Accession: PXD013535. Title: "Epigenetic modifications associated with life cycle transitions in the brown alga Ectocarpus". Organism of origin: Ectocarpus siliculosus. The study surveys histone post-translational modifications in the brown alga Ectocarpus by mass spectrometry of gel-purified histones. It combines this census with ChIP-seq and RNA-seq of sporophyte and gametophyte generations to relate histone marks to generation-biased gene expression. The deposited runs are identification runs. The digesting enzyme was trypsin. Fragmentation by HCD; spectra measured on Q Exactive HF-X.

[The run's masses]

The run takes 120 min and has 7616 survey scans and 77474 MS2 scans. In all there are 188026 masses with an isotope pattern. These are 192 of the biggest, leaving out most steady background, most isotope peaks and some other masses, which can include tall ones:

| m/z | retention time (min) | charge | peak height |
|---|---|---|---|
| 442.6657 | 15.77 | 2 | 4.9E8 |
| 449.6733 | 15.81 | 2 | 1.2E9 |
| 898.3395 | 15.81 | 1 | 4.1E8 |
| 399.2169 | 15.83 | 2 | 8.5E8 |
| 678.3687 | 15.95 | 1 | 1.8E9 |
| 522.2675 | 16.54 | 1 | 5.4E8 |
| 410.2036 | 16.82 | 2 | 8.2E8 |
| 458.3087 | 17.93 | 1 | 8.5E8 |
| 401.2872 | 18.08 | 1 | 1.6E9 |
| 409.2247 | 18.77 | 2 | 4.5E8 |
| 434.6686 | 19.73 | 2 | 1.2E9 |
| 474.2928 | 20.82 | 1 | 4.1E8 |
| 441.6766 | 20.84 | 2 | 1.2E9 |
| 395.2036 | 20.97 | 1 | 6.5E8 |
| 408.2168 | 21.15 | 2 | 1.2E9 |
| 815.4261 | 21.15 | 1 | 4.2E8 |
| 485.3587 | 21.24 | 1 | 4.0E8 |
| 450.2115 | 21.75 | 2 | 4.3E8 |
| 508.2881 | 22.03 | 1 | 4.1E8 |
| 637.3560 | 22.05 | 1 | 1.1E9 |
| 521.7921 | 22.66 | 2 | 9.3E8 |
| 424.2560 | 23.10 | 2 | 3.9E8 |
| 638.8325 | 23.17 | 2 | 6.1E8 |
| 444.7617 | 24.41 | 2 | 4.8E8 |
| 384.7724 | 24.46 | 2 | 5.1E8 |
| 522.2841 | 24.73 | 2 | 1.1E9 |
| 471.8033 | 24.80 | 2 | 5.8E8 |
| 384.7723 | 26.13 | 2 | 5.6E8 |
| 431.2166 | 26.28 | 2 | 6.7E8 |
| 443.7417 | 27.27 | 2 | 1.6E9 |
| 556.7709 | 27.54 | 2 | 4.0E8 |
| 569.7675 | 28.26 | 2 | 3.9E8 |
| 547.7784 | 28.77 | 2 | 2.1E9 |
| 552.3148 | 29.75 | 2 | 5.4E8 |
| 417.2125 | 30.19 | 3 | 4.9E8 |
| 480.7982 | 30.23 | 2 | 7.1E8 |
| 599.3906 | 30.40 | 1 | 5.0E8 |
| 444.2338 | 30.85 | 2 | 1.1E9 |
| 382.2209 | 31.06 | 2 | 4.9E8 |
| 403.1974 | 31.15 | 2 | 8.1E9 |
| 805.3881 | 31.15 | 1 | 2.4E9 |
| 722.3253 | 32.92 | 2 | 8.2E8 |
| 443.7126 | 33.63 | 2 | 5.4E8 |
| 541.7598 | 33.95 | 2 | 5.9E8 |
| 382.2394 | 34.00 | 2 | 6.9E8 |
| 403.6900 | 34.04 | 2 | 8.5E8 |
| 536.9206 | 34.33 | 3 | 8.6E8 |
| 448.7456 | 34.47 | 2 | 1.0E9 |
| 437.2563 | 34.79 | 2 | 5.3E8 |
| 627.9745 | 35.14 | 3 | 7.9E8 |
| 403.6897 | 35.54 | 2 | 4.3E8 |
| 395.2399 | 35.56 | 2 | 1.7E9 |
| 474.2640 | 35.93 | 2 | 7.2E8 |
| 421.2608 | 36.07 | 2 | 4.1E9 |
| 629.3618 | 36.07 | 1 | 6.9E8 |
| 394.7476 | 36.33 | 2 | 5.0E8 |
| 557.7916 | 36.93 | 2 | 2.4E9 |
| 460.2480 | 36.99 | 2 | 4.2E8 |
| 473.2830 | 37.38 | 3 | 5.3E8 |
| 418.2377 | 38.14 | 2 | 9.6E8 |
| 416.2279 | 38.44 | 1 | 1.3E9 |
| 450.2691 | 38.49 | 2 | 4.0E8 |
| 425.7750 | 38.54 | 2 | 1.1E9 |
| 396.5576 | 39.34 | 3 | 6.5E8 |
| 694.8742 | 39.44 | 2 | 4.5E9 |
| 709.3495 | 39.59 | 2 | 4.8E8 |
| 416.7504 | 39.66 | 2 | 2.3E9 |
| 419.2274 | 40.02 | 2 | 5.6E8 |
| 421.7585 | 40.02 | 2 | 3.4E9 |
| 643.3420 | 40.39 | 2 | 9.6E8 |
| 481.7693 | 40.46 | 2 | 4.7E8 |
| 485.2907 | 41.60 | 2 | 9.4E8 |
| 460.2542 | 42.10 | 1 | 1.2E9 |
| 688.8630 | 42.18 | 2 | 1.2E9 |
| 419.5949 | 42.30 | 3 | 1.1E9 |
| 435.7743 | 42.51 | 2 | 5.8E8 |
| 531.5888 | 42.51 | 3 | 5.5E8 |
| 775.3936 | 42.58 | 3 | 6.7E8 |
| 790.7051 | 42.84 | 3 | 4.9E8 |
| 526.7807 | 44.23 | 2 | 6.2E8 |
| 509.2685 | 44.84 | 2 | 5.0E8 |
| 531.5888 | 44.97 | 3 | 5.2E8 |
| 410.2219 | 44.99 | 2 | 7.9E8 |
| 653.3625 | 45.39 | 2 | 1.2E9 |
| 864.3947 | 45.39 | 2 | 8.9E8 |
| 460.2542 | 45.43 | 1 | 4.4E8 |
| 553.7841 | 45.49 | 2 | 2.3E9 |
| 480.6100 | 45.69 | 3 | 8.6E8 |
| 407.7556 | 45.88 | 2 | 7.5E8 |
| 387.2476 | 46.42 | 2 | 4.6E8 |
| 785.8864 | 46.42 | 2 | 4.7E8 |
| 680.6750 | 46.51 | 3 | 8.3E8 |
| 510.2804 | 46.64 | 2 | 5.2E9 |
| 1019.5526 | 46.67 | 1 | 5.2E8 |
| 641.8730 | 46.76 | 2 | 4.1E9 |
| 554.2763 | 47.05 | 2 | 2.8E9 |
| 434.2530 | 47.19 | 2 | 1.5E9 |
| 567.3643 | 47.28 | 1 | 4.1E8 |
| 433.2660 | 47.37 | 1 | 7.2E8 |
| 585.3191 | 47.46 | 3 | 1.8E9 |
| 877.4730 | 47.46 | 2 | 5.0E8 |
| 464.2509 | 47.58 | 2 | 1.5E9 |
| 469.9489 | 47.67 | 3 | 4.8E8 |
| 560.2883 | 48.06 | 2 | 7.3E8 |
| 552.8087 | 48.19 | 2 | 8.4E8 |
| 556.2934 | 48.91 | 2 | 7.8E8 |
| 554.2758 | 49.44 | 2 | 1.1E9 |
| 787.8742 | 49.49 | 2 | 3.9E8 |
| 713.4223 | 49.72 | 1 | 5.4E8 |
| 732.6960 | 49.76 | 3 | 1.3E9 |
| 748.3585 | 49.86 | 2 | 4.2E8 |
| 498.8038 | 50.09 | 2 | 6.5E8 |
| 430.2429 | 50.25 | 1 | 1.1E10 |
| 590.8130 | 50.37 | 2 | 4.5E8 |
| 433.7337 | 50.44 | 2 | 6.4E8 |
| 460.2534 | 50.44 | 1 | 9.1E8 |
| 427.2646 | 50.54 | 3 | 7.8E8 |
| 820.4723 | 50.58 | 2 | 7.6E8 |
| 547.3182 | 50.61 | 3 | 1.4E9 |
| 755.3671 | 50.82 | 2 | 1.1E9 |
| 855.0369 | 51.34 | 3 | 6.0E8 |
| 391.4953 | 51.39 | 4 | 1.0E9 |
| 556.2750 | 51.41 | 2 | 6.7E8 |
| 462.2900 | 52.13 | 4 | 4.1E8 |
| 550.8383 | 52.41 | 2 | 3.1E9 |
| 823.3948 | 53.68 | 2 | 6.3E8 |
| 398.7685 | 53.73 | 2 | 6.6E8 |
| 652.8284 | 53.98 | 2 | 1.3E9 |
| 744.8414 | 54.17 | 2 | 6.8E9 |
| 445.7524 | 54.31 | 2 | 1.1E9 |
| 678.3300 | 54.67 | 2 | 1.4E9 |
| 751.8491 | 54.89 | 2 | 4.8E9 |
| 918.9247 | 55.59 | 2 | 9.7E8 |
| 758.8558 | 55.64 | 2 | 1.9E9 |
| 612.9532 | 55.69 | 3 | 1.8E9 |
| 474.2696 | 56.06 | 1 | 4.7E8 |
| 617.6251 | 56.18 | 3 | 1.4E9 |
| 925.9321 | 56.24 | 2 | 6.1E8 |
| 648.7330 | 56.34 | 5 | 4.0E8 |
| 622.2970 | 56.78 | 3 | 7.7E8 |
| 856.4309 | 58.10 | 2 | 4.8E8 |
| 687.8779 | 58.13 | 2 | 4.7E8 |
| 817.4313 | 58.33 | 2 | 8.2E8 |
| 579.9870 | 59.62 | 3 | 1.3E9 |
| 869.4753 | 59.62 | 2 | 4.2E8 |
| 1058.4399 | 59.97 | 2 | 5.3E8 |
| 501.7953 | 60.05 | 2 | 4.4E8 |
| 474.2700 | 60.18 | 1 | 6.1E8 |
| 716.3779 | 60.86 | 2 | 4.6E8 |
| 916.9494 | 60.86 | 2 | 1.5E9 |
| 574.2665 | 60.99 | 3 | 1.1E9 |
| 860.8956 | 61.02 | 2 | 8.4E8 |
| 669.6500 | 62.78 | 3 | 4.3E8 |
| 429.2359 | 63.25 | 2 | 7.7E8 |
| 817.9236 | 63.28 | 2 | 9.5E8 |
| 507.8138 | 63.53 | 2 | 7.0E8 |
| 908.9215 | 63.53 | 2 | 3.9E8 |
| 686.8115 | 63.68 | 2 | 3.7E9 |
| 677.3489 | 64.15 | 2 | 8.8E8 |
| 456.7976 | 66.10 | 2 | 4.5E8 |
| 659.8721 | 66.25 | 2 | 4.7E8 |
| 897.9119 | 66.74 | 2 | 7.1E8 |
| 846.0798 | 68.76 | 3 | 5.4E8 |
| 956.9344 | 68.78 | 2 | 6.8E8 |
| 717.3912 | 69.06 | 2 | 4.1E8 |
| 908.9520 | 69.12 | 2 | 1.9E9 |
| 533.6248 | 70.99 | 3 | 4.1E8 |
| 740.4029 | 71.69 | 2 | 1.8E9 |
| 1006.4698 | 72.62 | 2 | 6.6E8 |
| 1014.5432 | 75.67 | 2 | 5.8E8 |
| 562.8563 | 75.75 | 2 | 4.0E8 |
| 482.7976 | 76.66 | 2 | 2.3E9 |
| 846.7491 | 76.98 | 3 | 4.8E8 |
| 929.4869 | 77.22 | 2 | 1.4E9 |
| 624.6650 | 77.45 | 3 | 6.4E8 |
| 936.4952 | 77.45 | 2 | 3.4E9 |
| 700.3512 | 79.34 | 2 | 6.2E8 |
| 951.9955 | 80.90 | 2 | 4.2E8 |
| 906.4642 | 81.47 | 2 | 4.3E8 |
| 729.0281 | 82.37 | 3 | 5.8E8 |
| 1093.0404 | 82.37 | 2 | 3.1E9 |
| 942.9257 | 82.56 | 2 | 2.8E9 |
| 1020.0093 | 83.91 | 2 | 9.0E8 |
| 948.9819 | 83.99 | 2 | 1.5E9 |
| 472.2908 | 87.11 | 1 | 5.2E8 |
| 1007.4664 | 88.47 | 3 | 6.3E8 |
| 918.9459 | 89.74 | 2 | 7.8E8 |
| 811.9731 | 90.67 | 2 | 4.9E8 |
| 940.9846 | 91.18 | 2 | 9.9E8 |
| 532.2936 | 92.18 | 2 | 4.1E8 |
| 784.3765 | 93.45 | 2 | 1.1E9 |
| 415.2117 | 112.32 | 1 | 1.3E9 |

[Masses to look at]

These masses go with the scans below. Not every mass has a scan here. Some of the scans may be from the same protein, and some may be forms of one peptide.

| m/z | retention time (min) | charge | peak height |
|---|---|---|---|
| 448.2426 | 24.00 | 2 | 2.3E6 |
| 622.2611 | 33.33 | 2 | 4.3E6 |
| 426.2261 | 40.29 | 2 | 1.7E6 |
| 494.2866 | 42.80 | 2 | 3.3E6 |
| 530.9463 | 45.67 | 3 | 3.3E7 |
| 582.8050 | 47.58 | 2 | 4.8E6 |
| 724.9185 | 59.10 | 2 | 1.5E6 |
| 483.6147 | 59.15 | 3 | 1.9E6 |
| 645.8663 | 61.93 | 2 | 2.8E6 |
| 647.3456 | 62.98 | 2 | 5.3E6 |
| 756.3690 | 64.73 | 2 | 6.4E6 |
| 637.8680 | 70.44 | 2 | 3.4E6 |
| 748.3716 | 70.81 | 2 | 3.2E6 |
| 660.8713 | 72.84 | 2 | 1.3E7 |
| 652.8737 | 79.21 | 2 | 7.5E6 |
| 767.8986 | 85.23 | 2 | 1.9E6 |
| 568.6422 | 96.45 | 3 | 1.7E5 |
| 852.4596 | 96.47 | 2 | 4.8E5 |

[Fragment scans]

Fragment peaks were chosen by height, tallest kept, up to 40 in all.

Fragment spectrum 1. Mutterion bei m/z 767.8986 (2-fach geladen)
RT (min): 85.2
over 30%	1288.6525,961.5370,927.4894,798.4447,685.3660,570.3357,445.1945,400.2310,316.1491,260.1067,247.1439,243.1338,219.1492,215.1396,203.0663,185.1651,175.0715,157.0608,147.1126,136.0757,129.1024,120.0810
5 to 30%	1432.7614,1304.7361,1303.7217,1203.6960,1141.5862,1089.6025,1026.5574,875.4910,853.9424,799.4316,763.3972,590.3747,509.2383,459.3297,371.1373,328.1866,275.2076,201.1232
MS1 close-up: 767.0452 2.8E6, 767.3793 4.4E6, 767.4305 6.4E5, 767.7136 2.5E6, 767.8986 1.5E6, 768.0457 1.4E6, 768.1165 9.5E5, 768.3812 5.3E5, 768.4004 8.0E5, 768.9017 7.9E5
Fragment annotation: y4 400.23; y6 570.34; y7 685.37; y8 798.44; y9 927.49; y10 1026.56; y11 1141.59; y12 1288.65; b2 247.14; b4 509.24; a2 219.15; immonium F 120.08
Sequences that fit:
#1 VFFDVEIDGLPAGR: confident
Protein: peptidylprolyl isomerase (Esi_0065_0096, D7G5J3)
Probably mixed in: SDLEMQYETLQEELMALKK/3 at m/z 767.05, with y1 147.11; b2 203.07; y2 275.21; b3 316.15; b4 445.19; y4 459.33; y8 961.54; y9 1089.60; y11 1303.72

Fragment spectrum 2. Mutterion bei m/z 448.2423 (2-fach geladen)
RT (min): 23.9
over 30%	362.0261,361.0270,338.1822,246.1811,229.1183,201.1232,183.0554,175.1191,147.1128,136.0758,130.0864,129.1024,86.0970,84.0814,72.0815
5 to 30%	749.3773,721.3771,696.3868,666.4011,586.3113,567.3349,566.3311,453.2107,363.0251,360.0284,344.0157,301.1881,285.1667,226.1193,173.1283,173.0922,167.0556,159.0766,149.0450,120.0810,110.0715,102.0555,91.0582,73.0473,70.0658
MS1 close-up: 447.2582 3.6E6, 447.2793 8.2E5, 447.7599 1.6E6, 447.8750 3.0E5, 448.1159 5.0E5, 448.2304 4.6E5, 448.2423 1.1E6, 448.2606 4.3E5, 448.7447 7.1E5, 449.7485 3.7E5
Fragment annotation: y1 147.11; b2 285.17; b5 586.31; b6 749.38; y1-H2O 129.10; y1-NH3 130.09; a6 721.38; immonium P 70.07; immonium K-NH3 84.08; immonium F 120.08; immonium Y 136.08
Sequences that fit:
#1 RQPFGYK: fairly confident
Protein: peptidylprolyl isomerase (Esi_0065_0096, D7G5J3)

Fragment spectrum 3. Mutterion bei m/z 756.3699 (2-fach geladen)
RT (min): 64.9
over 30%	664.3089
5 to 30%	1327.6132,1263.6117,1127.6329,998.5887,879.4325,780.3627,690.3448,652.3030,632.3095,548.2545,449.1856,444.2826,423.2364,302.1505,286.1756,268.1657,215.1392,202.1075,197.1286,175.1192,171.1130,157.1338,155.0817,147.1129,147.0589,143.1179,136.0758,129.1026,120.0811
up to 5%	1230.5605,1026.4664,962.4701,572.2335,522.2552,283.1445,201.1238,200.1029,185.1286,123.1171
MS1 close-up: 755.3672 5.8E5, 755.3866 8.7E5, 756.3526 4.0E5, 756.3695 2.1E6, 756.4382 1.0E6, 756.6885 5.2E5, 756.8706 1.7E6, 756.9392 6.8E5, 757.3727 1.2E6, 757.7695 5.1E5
Fragment annotation: y1 175.12; y3 423.24; y6 652.30; y7 780.36; y8 879.43; y9 1026.47; y11 1230.56; y12 1327.61; y12^2+ 664.31; b2 185.13; y9-CH4SO 962.47; y12-CH4SO 1263.61; y12-CH4SO^2+ 632.31; a2 157.13; internal PG 155.08; internal IPG 268.17; internal PGF 302.15; internal PGFM(+15.99) 449.19; internal PGFM(+15.99)V 548.25; immonium F 120.08
Sequences that fit:
#1 AIPGFM(+15.99)VQGGDFTR: confident
Protein: peptidylprolyl isomerase (Esi_0065_0096, D7G5J3)

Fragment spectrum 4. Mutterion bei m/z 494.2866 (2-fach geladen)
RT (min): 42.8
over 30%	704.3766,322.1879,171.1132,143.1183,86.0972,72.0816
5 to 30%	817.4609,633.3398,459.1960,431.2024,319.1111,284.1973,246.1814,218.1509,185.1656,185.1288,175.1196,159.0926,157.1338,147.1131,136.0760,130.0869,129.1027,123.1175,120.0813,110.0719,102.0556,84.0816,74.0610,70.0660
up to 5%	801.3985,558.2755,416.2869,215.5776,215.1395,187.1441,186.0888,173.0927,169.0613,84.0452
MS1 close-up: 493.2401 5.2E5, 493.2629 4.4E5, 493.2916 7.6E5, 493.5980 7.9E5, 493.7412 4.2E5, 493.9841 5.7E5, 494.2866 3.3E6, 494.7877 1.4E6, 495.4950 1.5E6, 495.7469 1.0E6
Fragment annotation: y1 147.11; y2 246.18; y4 416.29; y6 633.34; y7 704.38; y8 817.46; b2 171.11; b3 284.20; y1-H2O 129.10; y1-NH3 130.09; a2 143.12; internal IA-CO 157.13; internal IA 185.13; immonium V 72.08; immonium K-NH3 84.08; immonium L/I 86.10
Sequences that fit:
#1 AVIAGC(+57.02)GLVK: confident
Protein: peptidylprolyl isomerase (Esi_0065_0096, D7G5J3)

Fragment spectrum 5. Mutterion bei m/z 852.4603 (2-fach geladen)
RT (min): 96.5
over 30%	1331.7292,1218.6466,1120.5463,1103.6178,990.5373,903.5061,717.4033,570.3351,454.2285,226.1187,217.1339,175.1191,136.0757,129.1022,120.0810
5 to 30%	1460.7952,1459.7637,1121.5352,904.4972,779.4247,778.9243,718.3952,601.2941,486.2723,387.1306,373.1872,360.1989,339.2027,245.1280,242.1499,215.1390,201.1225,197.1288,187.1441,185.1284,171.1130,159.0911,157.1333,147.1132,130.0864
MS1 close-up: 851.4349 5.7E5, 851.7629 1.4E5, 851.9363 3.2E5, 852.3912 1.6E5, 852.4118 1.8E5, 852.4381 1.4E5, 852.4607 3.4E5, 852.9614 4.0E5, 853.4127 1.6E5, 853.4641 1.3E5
Fragment annotation: y1 175.12; y3 360.20; y5 570.34; y6 717.40; y8 903.51; y9 990.54; y10 1103.62; y11 1218.65; y12 1331.73; y14^2+ 778.92; b2 245.13; b3 373.19; b4 486.27; b5 601.29; a2 217.13; internal IG 171.11; internal LS 201.12; internal PQ 226.12; internal QL 242.15; internal PQL 339.20; internal PQLD 454.23; immonium F 120.08; y14^2+ 13C 779.42
Sequences that fit:
#1 FPQLDLSSVFPIGQR: confident
Protein: Possible NAD/NADP octopine/nopaline dehydrogenase (Esi_0168_0037, D8LGI9)

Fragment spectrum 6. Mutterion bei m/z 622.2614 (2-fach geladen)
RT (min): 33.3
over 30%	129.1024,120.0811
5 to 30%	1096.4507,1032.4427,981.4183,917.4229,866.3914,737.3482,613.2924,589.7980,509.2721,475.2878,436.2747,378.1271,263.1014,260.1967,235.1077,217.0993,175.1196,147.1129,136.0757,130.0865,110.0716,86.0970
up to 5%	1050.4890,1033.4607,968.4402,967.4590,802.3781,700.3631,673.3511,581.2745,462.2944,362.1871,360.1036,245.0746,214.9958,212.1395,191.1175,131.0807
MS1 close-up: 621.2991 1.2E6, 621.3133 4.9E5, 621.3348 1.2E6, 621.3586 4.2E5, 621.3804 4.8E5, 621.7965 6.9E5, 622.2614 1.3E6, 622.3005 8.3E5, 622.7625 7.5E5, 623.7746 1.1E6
Fragment annotation: y1 147.11; y2 260.20; y4 475.29; y6 737.35; y7 866.39; y8 981.42; y9 1096.45; b2 263.10; b3 378.13; y1-H2O 129.10; y1-NH3 130.09; y6-CH4SO 673.35; y8-CH4SO 917.42; y9-CH4SO 1032.44; a2 235.11; internal DE 245.07; internal DDE 360.10; immonium L/I 86.10; immonium F 120.08
Sequences that fit:
#1 FDDEDM(+15.99)SQLK: confident
Protein: peptidylprolyl isomerase (Esi_0065_0096, D7G5J3)

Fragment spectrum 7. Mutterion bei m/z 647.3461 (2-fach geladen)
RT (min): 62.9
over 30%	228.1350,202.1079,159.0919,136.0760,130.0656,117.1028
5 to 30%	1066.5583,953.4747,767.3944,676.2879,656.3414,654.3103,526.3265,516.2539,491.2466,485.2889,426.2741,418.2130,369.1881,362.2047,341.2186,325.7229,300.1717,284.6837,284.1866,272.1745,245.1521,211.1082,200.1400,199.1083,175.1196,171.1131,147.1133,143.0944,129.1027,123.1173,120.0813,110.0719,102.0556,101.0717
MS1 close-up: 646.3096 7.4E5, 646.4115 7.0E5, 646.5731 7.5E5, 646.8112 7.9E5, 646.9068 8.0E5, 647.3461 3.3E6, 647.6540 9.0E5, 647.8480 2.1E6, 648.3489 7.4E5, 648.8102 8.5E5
Fragment annotation: y1 147.11; y3 362.20; y4 491.25; y5 654.31; y6 767.39; y7 953.47; y8 1066.56; b2 228.14; b3 341.22; y1-H2O 129.10; b2-NH3 211.11; a2 200.14; internal IW-CO 272.17; internal IW 300.17; immonium Q 101.07; immonium E 102.06; immonium Y 136.08; immonium W 159.09
Sequences that fit:
#1 VQIWLYENTK: confident
Protein: Small nuclear ribonucleoprotein E (SmE, D8LD43)

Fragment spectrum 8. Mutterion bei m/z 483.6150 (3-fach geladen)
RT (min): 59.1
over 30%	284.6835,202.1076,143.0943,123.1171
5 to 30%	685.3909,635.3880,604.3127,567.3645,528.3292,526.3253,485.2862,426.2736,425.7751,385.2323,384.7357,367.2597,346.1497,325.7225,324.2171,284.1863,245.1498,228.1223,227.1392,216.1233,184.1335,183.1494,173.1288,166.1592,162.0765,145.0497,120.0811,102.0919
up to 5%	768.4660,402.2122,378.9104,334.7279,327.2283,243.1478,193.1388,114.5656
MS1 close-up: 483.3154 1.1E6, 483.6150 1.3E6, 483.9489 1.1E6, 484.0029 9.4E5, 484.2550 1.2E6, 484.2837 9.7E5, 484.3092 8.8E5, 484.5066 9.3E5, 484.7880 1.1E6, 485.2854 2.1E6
Fragment annotation: y5 635.39; b5 604.31; immonium F 120.08
Sequences that fit:
#1 KVM(+15.99)TQPISLIFR: tentative
Protein: Small nuclear ribonucleoprotein E (SmE, D8LD43), if the peptide is right

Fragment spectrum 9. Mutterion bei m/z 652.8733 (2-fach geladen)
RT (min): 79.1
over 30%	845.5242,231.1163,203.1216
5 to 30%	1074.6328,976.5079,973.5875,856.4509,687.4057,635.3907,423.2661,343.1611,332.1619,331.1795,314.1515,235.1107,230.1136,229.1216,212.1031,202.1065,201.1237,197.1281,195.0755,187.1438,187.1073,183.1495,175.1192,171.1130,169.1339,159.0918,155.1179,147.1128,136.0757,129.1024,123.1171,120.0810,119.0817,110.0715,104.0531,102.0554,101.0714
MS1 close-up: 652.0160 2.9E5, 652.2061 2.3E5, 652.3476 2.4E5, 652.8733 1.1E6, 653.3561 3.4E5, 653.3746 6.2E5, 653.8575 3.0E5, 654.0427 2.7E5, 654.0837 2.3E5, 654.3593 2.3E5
Fragment annotation: y1 175.12; y5 635.39; y7 845.52; y7^2+ 423.27; y8 973.59; y9 1074.63; b2 231.12; b3 332.16; b3-H2O 314.15; a2 203.12; internal IS 201.12; internal TQ-H2O 212.10; internal TQ 230.11; immonium Q 101.07; immonium M 104.05; immonium F 120.08
Sequences that fit:
#1 VMTQPISLIFR: confident
Protein: Small nuclear ribonucleoprotein E (SmE, D8LD43)

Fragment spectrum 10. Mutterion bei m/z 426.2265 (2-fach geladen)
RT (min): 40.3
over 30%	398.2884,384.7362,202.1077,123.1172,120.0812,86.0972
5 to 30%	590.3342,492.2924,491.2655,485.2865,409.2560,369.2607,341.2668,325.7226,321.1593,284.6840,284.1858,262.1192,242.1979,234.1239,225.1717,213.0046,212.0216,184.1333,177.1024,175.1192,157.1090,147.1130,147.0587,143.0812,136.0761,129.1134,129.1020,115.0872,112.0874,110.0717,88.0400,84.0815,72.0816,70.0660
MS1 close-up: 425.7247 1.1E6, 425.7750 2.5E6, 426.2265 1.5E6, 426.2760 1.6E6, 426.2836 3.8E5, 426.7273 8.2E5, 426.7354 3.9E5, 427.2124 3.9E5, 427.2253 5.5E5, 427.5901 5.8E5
Fragment annotation: y1 147.11; y2 321.16; y4 491.27; y5 590.33; b2 262.12; y1-H2O 129.10; a2 234.12; immonium V 72.08; immonium K-NH3 84.08; immonium L/I 86.10; immonium F 120.08
Sequences that fit:
#1 NFVGLC(+71.04)K: leaning
Protein: peptidylprolyl isomerase (Esi_0065_0096, D7G5J3), if the peptide is right

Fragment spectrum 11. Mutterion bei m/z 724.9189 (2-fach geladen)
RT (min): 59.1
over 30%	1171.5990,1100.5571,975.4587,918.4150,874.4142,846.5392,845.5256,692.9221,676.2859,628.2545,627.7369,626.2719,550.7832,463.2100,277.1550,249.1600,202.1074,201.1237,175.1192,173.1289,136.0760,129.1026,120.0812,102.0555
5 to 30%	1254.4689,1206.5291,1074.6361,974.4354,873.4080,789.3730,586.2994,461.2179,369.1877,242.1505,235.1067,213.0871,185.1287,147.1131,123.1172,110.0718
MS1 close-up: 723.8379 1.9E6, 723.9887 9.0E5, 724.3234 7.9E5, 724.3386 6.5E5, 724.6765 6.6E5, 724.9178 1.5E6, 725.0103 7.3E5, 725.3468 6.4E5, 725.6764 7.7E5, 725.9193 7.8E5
Relative to scan 9, the neutral mass is about 144.09 Da heavier. Recurring here: scan 9's y1, y7 and y9.
Fragment annotation: y1 175.12; y7 845.53; y9 1074.64; b5-H2O 586.30; p-CH4SO^2+ 692.92; immonium F 120.08
Sequences that fit:
#1 KVM(+15.99)TQPISLIFR: fairly confident
Protein: Small nuclear ribonucleoprotein E (SmE, D8LD43)

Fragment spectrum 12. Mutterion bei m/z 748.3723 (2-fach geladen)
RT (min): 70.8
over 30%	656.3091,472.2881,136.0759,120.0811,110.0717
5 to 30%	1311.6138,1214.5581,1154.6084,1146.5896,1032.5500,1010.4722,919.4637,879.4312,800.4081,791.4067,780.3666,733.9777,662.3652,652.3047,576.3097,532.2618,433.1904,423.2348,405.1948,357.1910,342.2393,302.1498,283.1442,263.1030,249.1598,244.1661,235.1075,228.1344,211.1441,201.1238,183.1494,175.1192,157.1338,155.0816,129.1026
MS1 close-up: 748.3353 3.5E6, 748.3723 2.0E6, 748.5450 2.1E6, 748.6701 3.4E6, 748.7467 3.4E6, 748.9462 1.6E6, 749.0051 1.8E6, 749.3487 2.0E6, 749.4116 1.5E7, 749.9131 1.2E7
Against scan 3, this peptide measures about 16.00 Da lighter. Shared peaks include that scan's y1, y3, y6, y7 and y8. Moved by the same mass, divided by the ion's charge: that scan's y9 to 1010.47, y11 to 1214.56, y12 to 1311.61, y12^2+ to 656.31.
Fragment annotation: y1 175.12; y3 423.23; y6 652.30; y7 780.37; y8 879.43; y9 1010.47; y11 1214.56; y12 1311.61; y12^2+ 656.31; a2 157.13; internal PGF 302.15; internal PGFM 433.19; internal PGFMV 532.26; immonium F 120.08
Sequences that fit:
#1 AIPGFMVQGGDFTR: confident
Protein: peptidylprolyl isomerase (Esi_0065_0096, D7G5J3)

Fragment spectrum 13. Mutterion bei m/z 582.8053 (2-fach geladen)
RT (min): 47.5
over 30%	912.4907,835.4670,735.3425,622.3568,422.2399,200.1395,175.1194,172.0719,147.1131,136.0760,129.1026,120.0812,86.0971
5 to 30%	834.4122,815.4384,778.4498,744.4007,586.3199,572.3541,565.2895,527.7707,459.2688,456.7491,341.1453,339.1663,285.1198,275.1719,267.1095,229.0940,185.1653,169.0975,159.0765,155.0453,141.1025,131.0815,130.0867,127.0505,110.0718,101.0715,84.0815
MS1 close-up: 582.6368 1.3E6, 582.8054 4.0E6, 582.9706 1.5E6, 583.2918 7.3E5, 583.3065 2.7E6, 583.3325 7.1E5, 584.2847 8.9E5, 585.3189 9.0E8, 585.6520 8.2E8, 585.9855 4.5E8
Fragment annotation: y1 147.11; y3 275.17; y4 422.24; y6 622.36; y8 778.45; y9 835.47; b2 172.07; b3 229.09; y1-H2O 129.10; y1-NH3 130.09; y2-H2O 200.14; b2-NH3 155.05; immonium K-NH3 84.08; immonium L/I 86.10; immonium F 120.08
Sequences that fit:
#1 GNGTGGVSIFGAK: confident
Protein: peptidylprolyl isomerase (Esi_0065_0096, D7G5J3)

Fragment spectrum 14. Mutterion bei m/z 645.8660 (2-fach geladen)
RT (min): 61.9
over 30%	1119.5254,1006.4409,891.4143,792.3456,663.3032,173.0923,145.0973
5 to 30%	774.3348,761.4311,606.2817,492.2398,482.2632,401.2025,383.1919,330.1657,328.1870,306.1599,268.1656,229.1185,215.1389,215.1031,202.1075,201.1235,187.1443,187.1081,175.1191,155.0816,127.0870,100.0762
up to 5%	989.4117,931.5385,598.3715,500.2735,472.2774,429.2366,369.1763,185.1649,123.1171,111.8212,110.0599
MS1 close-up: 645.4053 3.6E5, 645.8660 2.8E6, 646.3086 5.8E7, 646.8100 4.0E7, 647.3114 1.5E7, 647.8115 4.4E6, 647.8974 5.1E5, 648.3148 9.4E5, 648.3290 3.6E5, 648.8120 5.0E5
Fragment annotation: y1 175.12; y6 598.37; y7 761.43; y9 931.54; a2 185.16
Sequences that fit:
#1 VIM(+15.99)GLYGAVVPR: fairly confident
Protein: peptidylprolyl isomerase (Esi_0065_0096, D7G5J3)
Probably mixed in: ATLDVEGNWMR/2 at m/z 646.31, with b2 173.09; y2 306.16; b4 401.20; y3 492.24; b5 500.27; y4 606.28; y5 663.30; y6 792.35; y7 891.41; y8 1006.44; y9 1119.53

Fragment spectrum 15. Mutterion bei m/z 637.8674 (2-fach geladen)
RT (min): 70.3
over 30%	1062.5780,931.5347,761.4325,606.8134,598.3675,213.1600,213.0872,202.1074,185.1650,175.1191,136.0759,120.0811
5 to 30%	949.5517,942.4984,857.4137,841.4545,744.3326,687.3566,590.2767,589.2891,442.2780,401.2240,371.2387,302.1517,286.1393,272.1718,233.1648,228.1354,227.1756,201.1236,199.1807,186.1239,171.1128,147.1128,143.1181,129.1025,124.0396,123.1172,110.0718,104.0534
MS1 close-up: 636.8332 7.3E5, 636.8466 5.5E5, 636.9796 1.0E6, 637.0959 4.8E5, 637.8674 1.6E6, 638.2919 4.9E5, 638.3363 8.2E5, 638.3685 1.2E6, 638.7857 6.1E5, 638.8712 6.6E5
Compared with scan 14, this peptide measures about 16.00 Da lighter. The peaks in common include scan 14's y1, y6, y7 and y9.
Fragment annotation: y1 175.12; y2 272.17; y3 371.24; y6 598.37; y7 761.43; y9 931.53; y10 1062.58; b2 213.16; b4 401.22; a2 185.17; internal GL-CO 143.12; internal GL 171.11; internal GAV 228.14; internal IMG 302.15; immonium M 104.05; immonium Y 136.08
Sequences that fit:
#1 VIMGLYGAVVPR: confident
Protein: peptidylprolyl isomerase (Esi_0065_0096, D7G5J3)

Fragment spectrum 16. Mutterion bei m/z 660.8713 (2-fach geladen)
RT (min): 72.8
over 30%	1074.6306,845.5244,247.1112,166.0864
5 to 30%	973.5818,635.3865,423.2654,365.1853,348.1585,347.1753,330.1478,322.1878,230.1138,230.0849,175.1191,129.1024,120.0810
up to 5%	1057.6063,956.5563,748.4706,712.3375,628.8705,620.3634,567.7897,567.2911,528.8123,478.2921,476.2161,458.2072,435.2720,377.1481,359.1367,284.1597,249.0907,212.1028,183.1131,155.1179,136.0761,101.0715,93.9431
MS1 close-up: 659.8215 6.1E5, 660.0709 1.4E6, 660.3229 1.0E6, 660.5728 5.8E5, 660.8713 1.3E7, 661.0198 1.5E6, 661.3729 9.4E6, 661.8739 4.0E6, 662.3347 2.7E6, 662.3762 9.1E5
Against scan 9, this peptide measures about 16.00 Da heavier. The peaks in common include that scan's y1, y5, y7, y7^2+, y8 and y9. Moved by the same mass: that scan's b2 to 247.11, b3 to 348.16.
Fragment annotation: y1 175.12; y2 322.19; y3 435.27; y5 635.39; y6 748.47; y7 845.52; y7^2+ 423.27; y8 973.58; y9 1074.63; b2 247.11; b3 348.16; b4 476.22; y8-NH3 956.56; y8-H2O^2+ 478.29; y9-NH3 1057.61; y9-H2O^2+ 528.81; b2-CH4SO 183.11; b3-CH4SO 284.16; b3-H2O 330.15; b4-H2O 458.21; p-CH4SO^2+ 628.87; internal TQ-H2O 212.10; internal TQ 230.11; internal M(+15.99)T 249.09; internal M(+15.99)TQ-H2O 359.14; internal M(+15.99)TQ 377.15; immonium Q 101.07; immonium F 120.08
Sequences that fit:
#1 VM(+15.99)TQPISLIFR: confident
Protein: Small nuclear ribonucleoprotein E (SmE, D8LD43)

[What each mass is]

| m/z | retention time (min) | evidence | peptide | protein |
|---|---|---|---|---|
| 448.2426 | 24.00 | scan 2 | RQPFGYK | peptidylprolyl isomerase (D7G5J3) |
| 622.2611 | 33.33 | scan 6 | FDDEDM(+15.99)SQLK | peptidylprolyl isomerase (D7G5J3) |
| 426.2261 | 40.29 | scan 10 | NFVGLC(+71.04)K (uncertain) | peptidylprolyl isomerase (D7G5J3), if the peptide is right |
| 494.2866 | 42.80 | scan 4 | AVIAGC(+57.02)GLVK | peptidylprolyl isomerase (D7G5J3) |
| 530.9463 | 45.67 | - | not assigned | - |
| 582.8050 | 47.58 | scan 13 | GNGTGGVSIFGAK | peptidylprolyl isomerase (D7G5J3) |
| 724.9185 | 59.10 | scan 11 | KVM(+15.99)TQPISLIFR | SmE |
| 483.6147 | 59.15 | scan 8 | KVM(+15.99)TQPISLIFR (uncertain) | SmE, if the peptide is right |
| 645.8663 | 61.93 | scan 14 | VIM(+15.99)GLYGAVVPR | peptidylprolyl isomerase (D7G5J3) |
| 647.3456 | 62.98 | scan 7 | VQIWLYENTK | SmE |
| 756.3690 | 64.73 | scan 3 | AIPGFM(+15.99)VQGGDFTR | peptidylprolyl isomerase (D7G5J3) |
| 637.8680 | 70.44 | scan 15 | VIMGLYGAVVPR | peptidylprolyl isomerase (D7G5J3) |
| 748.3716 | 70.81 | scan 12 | AIPGFMVQGGDFTR | peptidylprolyl isomerase (D7G5J3) |
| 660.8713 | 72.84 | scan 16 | VM(+15.99)TQPISLIFR | SmE |
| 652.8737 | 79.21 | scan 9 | VMTQPISLIFR | SmE |
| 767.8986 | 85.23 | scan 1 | VFFDVEIDGLPAGR | peptidylprolyl isomerase (D7G5J3) |
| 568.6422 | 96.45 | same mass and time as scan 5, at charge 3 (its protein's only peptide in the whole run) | FPQLDLSSVFPIGQR | Possible NAD/NADP octopine/nopaline dehydrogenase (D8LGI9) (rests on one peptide) |
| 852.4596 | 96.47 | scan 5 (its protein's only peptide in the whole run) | FPQLDLSSVFPIGQR | Possible NAD/NADP octopine/nopaline dehydrogenase (D8LGI9) (rests on one peptide) |

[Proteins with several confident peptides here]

- Scans 1, 2, 3, 4, 6, 12, 13, 14 and 15: 7 peptides of peptidylprolyl isomerase (Esi_0065_0096, D7G5J3). These scans cover residues 187-212, 229-235, 242-278 and 343-352 of its 421 residues. Scan 10 may belong here too.
- Scans 7, 9, 11 and 16: 3 peptides of Small nuclear ribonucleoprotein E (SmE, D8LD43). These scans cover residues 17-28 and 36-45 of its 97 residues. Scan 8 may belong here too.